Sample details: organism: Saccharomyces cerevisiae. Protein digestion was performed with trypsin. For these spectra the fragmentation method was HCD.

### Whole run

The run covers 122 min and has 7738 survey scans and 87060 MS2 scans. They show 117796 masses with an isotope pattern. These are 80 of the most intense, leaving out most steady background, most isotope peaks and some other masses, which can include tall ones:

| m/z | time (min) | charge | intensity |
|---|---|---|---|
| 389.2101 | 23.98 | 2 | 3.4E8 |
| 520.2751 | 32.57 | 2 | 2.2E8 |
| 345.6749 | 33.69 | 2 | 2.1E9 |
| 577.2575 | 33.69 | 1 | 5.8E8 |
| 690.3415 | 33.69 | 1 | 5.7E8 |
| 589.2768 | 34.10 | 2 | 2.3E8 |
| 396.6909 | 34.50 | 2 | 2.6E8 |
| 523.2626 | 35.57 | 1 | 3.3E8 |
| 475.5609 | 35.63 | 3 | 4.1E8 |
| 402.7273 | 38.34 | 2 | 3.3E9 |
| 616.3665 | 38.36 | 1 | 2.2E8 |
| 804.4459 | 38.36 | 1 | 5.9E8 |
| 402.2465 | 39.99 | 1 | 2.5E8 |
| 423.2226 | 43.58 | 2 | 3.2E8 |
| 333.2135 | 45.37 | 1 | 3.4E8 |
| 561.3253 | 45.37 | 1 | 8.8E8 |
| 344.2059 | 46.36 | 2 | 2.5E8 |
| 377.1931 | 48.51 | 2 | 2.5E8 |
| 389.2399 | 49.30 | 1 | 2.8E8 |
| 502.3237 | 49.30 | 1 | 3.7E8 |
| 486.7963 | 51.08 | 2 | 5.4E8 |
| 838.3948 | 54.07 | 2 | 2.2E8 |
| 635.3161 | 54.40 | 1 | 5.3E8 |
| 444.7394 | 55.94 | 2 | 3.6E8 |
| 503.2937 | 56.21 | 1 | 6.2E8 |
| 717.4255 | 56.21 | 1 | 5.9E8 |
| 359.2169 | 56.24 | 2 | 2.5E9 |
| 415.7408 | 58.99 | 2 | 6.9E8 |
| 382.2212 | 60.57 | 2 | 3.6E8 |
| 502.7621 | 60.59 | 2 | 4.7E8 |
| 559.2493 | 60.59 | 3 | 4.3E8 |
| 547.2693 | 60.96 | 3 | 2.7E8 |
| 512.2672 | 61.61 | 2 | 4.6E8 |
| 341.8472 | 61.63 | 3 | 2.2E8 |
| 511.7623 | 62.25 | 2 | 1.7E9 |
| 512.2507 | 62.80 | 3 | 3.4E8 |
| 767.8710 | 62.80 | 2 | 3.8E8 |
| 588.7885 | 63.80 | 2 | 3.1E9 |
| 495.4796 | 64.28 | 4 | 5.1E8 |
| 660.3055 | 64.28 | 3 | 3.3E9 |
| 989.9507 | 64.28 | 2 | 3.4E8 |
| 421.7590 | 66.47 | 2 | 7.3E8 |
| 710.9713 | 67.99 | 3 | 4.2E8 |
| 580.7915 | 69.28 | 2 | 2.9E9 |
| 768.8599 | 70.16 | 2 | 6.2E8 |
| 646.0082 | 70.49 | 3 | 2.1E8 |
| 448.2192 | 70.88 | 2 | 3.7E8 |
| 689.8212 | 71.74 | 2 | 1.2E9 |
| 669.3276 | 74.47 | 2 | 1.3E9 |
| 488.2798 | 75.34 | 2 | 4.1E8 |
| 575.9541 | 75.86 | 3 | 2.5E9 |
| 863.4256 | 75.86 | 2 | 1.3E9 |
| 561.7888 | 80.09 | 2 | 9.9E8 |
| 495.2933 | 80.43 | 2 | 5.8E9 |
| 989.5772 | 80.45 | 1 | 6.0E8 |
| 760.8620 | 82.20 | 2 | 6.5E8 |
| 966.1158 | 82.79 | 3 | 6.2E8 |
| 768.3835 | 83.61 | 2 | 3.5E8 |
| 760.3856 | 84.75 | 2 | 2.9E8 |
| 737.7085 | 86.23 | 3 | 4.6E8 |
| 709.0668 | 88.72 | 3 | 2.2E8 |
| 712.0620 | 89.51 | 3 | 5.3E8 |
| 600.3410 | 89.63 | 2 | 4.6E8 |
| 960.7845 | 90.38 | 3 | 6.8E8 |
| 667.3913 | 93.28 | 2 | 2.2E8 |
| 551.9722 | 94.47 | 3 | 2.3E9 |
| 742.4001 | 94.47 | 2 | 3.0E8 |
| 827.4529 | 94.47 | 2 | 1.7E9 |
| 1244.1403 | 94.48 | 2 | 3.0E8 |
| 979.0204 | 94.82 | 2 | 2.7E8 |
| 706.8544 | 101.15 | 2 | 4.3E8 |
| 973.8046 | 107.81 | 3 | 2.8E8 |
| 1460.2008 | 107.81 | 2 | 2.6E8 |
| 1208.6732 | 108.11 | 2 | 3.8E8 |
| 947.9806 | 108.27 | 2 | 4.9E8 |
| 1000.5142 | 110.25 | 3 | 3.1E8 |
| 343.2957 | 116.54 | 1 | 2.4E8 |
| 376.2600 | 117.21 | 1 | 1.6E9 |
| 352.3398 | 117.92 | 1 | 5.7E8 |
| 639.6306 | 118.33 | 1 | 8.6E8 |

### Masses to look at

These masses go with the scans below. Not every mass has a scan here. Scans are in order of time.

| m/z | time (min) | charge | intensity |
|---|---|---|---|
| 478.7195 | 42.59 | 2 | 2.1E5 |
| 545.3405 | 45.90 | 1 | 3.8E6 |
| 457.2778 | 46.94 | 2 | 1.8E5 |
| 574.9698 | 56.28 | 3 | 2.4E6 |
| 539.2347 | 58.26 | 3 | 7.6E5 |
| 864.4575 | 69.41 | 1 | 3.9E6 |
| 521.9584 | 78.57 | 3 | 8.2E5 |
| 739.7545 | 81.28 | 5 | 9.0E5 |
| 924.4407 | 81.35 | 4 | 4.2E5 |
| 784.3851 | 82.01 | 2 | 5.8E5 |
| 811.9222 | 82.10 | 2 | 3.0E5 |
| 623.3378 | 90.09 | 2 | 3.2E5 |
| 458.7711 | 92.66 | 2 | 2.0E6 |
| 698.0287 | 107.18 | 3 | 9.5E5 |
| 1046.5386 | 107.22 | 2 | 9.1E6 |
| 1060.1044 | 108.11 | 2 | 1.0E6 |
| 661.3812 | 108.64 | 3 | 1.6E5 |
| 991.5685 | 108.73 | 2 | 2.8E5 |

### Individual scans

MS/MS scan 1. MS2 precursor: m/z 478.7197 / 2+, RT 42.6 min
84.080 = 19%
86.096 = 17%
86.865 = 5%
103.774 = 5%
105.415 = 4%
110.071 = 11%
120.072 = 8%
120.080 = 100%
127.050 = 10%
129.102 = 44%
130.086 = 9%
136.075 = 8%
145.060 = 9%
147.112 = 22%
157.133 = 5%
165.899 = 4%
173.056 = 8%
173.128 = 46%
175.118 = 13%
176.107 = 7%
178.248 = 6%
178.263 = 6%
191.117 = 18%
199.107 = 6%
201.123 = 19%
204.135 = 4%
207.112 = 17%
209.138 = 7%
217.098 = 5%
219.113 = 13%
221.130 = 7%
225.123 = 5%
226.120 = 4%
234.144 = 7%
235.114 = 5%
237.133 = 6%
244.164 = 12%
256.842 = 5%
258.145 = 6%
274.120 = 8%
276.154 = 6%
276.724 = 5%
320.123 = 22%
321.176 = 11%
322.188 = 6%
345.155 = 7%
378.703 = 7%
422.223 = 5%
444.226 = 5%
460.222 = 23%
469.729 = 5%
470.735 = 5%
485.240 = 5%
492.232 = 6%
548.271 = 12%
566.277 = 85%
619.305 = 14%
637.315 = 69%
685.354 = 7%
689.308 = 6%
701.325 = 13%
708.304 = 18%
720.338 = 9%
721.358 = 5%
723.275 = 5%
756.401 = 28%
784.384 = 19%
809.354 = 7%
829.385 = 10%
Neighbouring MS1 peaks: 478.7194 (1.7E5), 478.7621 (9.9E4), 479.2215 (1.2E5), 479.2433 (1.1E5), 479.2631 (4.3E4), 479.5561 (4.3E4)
Candidate: GDFASGTSSK - 99%
Interpreted peaks:
imm(K-17): 84.080
imm(F): 120.080
y(1)-18: 129.102
y(1)-17: 130.086
a(2): 145.060
y(1): 147.112
b(2): 173.056
FA-28 internal: 191.117
FA internal: 219.113
y(2): 234.144
b(3): 320.123
y(3): 321.176
y(4): 422.223
y(6)-18: 548.271
y(6): 566.277
y(7)-18: 619.305
y(7): 637.315
y(8): 784.384

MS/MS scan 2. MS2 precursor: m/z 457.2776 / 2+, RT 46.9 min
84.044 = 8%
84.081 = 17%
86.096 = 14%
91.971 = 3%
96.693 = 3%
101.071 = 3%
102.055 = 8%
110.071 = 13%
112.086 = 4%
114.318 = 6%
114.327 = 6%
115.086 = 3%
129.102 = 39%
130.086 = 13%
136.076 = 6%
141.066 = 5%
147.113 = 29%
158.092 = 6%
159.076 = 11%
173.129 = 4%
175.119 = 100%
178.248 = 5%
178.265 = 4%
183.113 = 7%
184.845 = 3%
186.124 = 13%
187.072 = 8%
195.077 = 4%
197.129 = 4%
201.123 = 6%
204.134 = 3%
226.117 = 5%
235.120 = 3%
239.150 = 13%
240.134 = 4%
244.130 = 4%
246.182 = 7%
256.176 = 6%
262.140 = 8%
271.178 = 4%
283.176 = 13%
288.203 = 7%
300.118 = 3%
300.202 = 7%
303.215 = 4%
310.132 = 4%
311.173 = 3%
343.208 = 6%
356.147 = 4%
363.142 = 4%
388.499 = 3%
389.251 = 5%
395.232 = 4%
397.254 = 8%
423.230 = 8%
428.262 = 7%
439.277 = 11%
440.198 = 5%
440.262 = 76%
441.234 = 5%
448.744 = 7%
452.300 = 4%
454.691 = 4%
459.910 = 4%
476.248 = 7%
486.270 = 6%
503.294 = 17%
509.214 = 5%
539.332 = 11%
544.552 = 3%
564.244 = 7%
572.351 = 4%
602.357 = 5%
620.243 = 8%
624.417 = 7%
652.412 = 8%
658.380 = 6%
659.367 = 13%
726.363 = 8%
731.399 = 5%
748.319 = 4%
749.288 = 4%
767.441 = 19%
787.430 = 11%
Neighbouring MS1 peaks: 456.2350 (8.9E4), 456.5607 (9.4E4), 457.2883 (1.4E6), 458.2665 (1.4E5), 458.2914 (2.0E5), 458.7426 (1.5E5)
Candidate: VRPVSIDK - 95%
Interpreted peaks:
imm(K-17): 84.081
imm(L/I): 86.096
imm(R-17): 112.086
y(1)-18: 129.102
y(1)-17: 130.086
y(1): 147.113
b(2)-17: 239.150
y(2)-18: 244.130
b(2): 256.176
y(2): 262.140
b(4): 452.300
b(5): 539.332
a(6): 624.417
b(6): 652.412
y(6): 658.380
b(7): 767.441

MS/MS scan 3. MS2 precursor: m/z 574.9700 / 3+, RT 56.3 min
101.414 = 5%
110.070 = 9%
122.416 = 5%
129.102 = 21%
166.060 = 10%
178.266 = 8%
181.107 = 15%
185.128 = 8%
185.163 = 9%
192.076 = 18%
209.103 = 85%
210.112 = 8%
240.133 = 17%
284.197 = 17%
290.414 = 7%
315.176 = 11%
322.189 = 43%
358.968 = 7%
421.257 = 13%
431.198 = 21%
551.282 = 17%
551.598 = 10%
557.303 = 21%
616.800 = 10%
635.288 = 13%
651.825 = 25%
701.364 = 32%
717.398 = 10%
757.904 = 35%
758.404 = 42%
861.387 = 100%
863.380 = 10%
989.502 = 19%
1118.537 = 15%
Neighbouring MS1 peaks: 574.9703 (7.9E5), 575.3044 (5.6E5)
Candidate: AHLVAIEKPEC[+71.0371]TGQR - 90%
Interpreted peaks:
imm(H): 110.070
a(2): 181.107
AI internal: 185.128
b(2): 209.103
LVA internal: 284.197
b(3): 322.189
b(4): 421.257
y(7)^2: 431.198
y(5): 635.288
y(11)^2: 651.825
y(12)^2: 701.364
y(13)^2: 757.904
y(13)^2 13C: 758.404
y(7): 861.387
y(8): 989.502
y(9): 1118.537

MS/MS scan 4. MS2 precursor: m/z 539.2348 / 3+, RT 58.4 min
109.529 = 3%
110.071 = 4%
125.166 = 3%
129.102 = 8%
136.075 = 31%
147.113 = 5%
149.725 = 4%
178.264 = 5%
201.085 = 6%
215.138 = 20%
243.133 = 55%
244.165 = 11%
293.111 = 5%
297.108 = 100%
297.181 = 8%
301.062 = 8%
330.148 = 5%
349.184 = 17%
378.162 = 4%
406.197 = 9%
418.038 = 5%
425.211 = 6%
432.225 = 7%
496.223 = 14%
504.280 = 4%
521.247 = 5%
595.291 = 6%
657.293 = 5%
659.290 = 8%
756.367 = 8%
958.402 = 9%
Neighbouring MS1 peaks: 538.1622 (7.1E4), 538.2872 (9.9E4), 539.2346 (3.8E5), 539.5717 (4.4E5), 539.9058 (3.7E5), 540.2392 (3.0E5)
Candidate: not identified

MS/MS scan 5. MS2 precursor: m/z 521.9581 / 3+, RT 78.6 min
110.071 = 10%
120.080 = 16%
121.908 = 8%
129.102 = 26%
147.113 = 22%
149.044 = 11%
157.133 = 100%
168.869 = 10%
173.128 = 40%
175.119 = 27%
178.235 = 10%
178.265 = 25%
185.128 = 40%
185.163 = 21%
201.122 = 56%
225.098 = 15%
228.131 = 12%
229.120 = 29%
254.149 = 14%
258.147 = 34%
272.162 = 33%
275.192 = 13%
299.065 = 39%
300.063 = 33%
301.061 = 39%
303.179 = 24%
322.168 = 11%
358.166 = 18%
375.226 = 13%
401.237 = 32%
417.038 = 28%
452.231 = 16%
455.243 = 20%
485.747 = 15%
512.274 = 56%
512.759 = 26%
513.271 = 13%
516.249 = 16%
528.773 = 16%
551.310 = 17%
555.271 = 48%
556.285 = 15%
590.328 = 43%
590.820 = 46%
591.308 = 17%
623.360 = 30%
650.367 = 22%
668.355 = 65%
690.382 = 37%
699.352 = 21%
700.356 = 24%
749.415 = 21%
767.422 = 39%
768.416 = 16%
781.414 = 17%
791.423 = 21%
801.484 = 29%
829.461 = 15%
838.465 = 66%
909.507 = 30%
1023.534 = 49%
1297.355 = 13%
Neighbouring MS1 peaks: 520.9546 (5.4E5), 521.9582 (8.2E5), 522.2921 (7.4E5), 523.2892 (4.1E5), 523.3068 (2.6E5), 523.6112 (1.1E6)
Candidate: AISLGVNAAVIHDAGR - 99%
Interpreted peaks:
imm(H): 110.071
a(2): 157.133
y(1): 175.119
b(2): 185.128
b(3)-18: 254.149
SLG internal: 258.147
b(3): 272.162
y(3): 303.179
y(9)^2: 455.243
y(10)^2: 512.274
y(5): 555.271
y(12)^2: 590.328
y(6): 668.355
y(14)^2: 690.382
y(7)-18: 749.415
y(7): 767.422
y(8): 838.465
y(9): 909.507
y(10): 1023.534

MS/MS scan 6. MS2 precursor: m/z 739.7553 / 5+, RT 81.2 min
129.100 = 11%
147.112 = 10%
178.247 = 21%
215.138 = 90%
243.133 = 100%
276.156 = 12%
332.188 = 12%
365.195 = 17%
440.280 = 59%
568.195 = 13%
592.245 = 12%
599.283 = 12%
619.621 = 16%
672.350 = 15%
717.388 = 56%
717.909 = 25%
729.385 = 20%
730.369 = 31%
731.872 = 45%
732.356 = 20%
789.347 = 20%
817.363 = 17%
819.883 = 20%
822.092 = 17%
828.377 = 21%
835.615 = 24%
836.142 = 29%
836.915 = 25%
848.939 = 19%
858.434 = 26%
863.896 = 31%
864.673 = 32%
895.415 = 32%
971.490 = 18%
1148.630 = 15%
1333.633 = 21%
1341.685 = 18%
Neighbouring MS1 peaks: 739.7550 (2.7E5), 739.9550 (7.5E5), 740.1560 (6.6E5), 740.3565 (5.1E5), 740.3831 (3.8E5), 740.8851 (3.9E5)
Candidate: LELGQGQYHSIEHYALHDNIM[Oxidation]EEIEGPKDANK - 60% or another sequence or form - 40%
Interpreted peaks:
y(1): 147.112
a(2): 215.138
b(2): 243.133
y(3): 332.188
y(7)^2: 365.195
y(7): 729.385
b(14)-17^2: 819.883
y(8): 858.434
b(15)^2: 863.896

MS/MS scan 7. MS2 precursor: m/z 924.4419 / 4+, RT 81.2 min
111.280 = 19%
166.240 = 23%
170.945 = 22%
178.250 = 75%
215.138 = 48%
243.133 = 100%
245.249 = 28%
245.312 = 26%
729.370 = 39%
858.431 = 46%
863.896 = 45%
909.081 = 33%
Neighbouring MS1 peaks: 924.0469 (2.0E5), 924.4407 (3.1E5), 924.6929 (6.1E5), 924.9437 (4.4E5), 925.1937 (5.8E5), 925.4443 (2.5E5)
Candidate: LELGQGQYHSIEHYALHDNIM[Oxidation]EEIEGPKDANK - 60% or another sequence or form - 40%
Interpreted peaks:
a(2): 215.138
b(2): 243.133
y(8): 858.431
b(15)^2: 863.896

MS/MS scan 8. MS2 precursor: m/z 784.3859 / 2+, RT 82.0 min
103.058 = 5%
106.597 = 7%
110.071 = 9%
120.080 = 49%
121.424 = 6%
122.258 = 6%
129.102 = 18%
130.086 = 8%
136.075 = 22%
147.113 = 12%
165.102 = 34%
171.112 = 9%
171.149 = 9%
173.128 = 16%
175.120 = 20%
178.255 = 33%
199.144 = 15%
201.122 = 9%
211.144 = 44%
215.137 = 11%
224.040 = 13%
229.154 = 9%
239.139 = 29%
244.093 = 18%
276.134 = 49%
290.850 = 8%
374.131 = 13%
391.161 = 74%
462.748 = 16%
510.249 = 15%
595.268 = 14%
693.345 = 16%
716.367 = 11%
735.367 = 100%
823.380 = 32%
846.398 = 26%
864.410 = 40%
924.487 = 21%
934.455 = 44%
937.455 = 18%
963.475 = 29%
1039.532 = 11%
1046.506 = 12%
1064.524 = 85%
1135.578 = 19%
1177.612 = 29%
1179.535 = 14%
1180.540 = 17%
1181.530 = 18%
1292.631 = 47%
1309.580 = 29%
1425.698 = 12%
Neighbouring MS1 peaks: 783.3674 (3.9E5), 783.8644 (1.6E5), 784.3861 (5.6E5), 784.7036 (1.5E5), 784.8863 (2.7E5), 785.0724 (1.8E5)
Candidate: FQDITVEPQSFEK - 99%
Interpreted peaks:
imm(F): 120.080
y(1)-18: 129.102
y(1)-17: 130.086
y(1): 147.113
TV-28 internal: 173.128
TV internal: 201.122
IT internal: 215.137
QD internal: 244.093
b(2): 276.134
b(3)-17: 374.131
b(3): 391.161
y(6): 735.367
y(7)-18: 846.398
y(7): 864.410
y(8): 963.475
y(9)-18: 1046.506
y(9): 1064.524
y(10): 1177.612

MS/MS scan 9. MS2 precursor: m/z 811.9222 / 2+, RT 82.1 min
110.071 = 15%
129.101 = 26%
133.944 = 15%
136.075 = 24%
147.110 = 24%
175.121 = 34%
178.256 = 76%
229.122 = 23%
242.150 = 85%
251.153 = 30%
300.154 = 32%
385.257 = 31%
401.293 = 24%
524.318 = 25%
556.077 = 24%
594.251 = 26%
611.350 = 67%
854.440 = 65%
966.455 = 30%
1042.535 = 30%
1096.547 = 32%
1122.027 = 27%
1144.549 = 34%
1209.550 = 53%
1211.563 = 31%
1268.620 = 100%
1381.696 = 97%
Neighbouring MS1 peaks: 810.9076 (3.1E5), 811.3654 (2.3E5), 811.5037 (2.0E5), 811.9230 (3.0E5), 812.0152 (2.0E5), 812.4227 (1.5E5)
Candidate: LQLGDEINEPEPIR - 99%
Interpreted peaks:
y(1): 175.121
b(2): 242.150
y(3): 385.257
y(5): 611.350
y(7): 854.440
y(9): 1096.547
y(11): 1268.620
y(12): 1381.696

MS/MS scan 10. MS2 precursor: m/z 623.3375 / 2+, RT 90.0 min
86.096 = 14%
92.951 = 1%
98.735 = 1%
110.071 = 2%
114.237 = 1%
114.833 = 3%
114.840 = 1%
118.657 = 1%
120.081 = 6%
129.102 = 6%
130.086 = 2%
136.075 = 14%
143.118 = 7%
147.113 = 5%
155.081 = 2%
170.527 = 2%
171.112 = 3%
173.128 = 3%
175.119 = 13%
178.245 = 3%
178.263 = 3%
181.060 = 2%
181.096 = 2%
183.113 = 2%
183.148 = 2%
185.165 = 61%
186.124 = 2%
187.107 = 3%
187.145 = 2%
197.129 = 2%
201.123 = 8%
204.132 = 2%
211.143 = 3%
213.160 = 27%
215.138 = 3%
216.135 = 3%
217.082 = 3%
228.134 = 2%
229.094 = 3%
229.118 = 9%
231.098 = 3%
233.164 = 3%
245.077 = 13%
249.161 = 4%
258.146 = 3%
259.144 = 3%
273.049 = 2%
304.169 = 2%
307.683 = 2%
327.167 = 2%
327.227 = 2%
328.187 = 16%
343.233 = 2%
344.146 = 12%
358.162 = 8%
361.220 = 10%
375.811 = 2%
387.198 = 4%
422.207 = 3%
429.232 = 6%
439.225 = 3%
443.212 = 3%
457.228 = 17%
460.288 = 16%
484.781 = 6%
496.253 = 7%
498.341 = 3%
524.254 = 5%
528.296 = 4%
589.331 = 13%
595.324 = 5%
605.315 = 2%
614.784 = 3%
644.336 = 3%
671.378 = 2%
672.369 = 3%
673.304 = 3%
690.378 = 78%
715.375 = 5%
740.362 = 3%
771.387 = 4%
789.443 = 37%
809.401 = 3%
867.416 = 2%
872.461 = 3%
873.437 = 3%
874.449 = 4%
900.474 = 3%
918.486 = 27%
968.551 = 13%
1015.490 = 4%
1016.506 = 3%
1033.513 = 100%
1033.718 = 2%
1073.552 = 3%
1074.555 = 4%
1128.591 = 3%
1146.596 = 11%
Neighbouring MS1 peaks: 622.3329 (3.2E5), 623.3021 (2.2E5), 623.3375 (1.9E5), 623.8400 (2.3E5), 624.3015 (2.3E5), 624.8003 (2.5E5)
Candidate: VLDEVTEVSVR - 99%
Interpreted peaks:
imm(L/I): 86.096
VT-28 internal: 173.128
y(1): 175.119
VT-18 internal: 183.113
a(2): 185.165
VS internal: 187.107
VT internal: 201.123
b(2): 213.160
DE-28 internal: 217.082
LD internal: 229.118
TE internal: 231.098
DE internal: 245.077
b(3): 328.187
DEV internal: 344.146
LDE internal: 358.162
y(3): 361.220
a(4): 429.232
b(4): 457.228
y(4): 460.288
y(5): 589.331
y(6)-18: 672.369
y(6): 690.378
y(7): 789.443
y(8)-18: 900.474
y(8): 918.486
y(9): 1033.513
y(10)-18: 1128.591
y(10): 1146.596

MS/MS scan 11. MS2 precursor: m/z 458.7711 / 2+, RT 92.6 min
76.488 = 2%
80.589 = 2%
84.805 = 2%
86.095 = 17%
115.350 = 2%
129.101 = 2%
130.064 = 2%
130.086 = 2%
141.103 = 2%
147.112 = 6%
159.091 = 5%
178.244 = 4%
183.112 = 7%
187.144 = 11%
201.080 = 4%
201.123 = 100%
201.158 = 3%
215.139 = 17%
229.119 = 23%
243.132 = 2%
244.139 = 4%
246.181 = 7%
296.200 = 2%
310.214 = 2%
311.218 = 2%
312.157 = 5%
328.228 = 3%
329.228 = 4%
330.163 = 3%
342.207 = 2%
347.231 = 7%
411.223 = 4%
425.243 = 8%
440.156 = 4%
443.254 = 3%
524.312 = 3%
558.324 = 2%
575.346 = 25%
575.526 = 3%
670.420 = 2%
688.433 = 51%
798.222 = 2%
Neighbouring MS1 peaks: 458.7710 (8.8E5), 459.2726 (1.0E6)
Candidate: DLLDLTVK - 70% or another sequence or form - 30%
Interpreted peaks:
imm(L/I): 86.095
y(1)-18: 129.101
y(1)-17: 130.086
y(1): 147.112
LT-28 internal: 187.144
a(2): 201.123
LT internal: 215.139
b(2): 229.119
y(2): 246.181
b(3): 342.207
y(3): 347.231
LDLT internal: 443.254
y(5)-17: 558.324
y(5): 575.346
y(6)-18: 670.420
y(6): 688.433

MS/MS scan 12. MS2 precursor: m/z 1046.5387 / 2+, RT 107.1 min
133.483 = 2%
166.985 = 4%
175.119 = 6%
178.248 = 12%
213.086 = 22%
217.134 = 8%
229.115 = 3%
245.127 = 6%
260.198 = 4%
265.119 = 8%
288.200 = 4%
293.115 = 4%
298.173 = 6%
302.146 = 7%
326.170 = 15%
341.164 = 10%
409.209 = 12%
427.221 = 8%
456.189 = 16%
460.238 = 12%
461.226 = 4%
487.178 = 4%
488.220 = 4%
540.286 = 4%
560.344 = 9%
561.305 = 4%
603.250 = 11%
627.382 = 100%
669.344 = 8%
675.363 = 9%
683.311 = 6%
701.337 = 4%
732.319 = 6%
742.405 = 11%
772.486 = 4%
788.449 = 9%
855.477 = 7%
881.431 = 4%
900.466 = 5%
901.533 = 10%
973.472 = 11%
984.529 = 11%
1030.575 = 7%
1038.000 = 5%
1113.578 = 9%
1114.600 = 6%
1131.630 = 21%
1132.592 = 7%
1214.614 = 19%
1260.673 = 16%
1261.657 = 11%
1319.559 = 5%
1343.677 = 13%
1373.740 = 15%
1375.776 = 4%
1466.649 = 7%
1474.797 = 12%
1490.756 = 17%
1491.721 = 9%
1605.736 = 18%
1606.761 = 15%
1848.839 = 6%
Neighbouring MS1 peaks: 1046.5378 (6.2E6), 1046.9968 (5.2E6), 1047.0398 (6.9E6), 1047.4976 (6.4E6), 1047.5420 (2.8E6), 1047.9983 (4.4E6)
Candidate: EYPDLTLETELIDNSVLK - 99%
Interpreted peaks:
y(2): 260.198
a(2): 265.119
b(2): 293.115
PDL internal: 326.170
PDLT internal: 427.221
b(4)-18: 487.178
y(5): 560.344
PDLTLE internal: 669.344
y(6): 675.363
y(7): 788.449
y(8): 901.533
y(9): 1030.575
y(10)-17: 1114.600
y(10): 1131.630
y(11): 1260.673
y(12): 1373.740
y(13): 1474.797

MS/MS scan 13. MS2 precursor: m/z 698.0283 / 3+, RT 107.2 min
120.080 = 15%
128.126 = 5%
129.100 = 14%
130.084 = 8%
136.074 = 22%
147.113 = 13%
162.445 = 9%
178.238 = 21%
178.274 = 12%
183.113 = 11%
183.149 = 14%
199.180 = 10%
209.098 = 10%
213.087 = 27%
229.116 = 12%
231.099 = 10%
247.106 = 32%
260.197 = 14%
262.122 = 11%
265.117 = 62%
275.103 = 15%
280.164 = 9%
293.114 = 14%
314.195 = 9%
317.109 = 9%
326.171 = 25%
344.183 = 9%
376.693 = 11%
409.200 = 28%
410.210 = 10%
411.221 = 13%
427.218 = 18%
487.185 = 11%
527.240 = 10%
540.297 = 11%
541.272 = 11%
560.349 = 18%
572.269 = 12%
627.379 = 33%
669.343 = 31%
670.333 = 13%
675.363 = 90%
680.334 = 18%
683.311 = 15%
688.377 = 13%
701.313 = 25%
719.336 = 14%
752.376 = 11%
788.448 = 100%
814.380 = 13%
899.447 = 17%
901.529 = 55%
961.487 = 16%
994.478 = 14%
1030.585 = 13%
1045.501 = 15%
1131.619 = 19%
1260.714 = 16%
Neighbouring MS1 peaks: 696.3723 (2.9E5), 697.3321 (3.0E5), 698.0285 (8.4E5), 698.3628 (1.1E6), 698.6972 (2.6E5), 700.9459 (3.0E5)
The same neutral mass as scan 12, in a different charge state and at about the same time. The peaks in common include scan 12's b(2), y(2), y(5), y(6), y(7), y(8), y(9) and y(10).
Candidate: EYPDLTLETELIDNSVLK - 99%
Interpreted peaks:
y(1)-17: 130.084
imm(Y): 136.074
y(1): 147.113
PD internal: 213.087
DL internal: 229.116
ET internal: 231.099
y(2): 260.197
a(2): 265.117
b(2)-18: 275.103
b(2): 293.114
DNS internal: 317.109
PDL internal: 326.171
TLE internal: 344.183
PDLT internal: 427.218
b(4)-18: 487.185
y(5): 560.349
PDLTLE internal: 669.343
y(6): 675.363
b(6)-18: 701.313
b(6): 719.336
y(7): 788.448
y(8): 901.529
y(9): 1030.585
y(10): 1131.619

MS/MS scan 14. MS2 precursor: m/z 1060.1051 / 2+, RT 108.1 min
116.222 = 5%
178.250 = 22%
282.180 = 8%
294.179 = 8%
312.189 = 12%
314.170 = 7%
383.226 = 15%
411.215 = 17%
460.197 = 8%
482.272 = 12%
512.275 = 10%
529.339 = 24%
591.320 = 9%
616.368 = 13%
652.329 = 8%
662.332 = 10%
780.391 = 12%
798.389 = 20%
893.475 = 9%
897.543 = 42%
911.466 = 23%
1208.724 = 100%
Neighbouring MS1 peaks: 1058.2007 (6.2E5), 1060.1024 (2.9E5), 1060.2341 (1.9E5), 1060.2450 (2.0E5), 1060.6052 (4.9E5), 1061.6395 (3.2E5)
Candidate: TPLAEASQIPTIPALSPLTAK - 90%
Interpreted peaks:
PLA internal: 282.180
b(3)-18: 294.179
b(3): 312.189
LAE internal: 314.170
b(4): 383.226
b(5): 512.275
y(5): 529.339
y(6): 616.368
b(7)-18: 652.329
b(8)-18: 780.391
b(8): 798.389
b(9)-18: 893.475
y(9): 897.543
b(9): 911.466
y(12): 1208.724

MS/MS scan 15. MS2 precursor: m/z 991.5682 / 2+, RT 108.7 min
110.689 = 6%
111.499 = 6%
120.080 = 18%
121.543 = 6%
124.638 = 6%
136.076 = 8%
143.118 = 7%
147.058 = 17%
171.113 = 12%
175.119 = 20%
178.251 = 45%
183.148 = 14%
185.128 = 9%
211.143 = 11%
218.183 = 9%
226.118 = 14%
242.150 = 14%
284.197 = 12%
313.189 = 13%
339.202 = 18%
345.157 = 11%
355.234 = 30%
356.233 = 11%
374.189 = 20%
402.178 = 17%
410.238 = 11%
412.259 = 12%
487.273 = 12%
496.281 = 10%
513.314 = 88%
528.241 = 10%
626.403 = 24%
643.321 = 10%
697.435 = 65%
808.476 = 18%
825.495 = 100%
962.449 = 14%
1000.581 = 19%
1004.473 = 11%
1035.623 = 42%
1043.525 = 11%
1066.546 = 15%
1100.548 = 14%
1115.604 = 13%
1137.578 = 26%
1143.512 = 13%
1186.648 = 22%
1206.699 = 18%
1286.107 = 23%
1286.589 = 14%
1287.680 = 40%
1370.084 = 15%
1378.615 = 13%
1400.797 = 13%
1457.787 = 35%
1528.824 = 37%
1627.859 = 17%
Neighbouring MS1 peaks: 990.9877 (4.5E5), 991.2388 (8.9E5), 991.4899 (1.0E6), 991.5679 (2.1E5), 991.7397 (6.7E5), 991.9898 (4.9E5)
Candidate: IAVAVAGLTADAEILINTAR - 99%
Interpreted peaks:
y(1): 175.119
b(2): 185.128
AVA internal: 242.150
b(3): 284.197
b(4): 355.234
y(9): 1000.581
y(10): 1115.604
y(11): 1186.648
y(12): 1287.680
y(13): 1400.797
y(14): 1457.787
y(15): 1528.824

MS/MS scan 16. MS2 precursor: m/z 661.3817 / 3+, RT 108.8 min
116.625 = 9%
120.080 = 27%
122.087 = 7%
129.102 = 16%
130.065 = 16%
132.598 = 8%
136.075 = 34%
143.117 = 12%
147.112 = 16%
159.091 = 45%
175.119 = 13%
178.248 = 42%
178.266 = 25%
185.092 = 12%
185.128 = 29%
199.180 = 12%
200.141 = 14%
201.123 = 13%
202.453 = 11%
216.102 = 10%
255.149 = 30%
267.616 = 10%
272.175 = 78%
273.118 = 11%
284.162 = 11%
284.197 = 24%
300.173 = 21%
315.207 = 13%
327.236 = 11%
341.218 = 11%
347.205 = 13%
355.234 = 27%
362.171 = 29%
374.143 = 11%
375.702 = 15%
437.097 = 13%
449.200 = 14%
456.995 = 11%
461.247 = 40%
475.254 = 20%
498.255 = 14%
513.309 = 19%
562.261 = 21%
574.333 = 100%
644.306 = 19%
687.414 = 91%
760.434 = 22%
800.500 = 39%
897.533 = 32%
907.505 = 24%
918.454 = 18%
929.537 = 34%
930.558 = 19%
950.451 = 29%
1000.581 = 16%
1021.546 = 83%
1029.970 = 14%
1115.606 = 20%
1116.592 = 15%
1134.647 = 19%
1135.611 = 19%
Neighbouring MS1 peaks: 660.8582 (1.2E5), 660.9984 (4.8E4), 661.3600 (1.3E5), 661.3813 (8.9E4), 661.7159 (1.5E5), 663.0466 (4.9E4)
Same neutral mass as scan 15, at another charge and at about the same time. The peaks in common include scan 15's b(2), b(3), b(4), y(1), y(9) and y(10).
Candidate: IAVAVAGLTADAEILINTAR - 99%
Interpreted peaks:
y(1): 175.119
b(2): 185.128
b(3): 284.197
LIN internal: 341.218
y(3): 347.205
b(4): 355.234
y(4): 461.247
y(5): 574.333
y(6): 687.414
y(7): 800.500
y(8): 929.537
y(9): 1000.581
y(10): 1115.606

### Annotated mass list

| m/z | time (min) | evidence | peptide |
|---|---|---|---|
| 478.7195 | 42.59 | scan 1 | GDFASGTSSK |
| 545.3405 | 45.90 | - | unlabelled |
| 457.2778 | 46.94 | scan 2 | VRPVSIDK |
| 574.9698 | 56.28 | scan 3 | AHLVAIEKPEC[+71.0371]TGQR |
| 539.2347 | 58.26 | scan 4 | unlabelled |
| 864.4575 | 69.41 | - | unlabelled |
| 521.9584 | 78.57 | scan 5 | AISLGVNAAVIHDAGR |
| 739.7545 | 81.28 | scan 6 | LELGQGQYHSIEHYALHDNIM[Oxidation]EEIEGPKDANK (uncertain) |
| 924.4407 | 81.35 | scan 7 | LELGQGQYHSIEHYALHDNIM[Oxidation]EEIEGPKDANK (uncertain) |
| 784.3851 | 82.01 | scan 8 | FQDITVEPQSFEK |
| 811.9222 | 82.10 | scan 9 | LQLGDEINEPEPIR |
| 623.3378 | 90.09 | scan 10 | VLDEVTEVSVR |
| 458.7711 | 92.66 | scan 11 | DLLDLTVK (uncertain) |
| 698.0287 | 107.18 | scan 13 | EYPDLTLETELIDNSVLK |
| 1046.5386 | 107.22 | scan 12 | EYPDLTLETELIDNSVLK |
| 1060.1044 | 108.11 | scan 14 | TPLAEASQIPTIPALSPLTAK |
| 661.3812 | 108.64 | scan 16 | IAVAVAGLTADAEILINTAR |
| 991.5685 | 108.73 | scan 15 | IAVAVAGLTADAEILINTAR |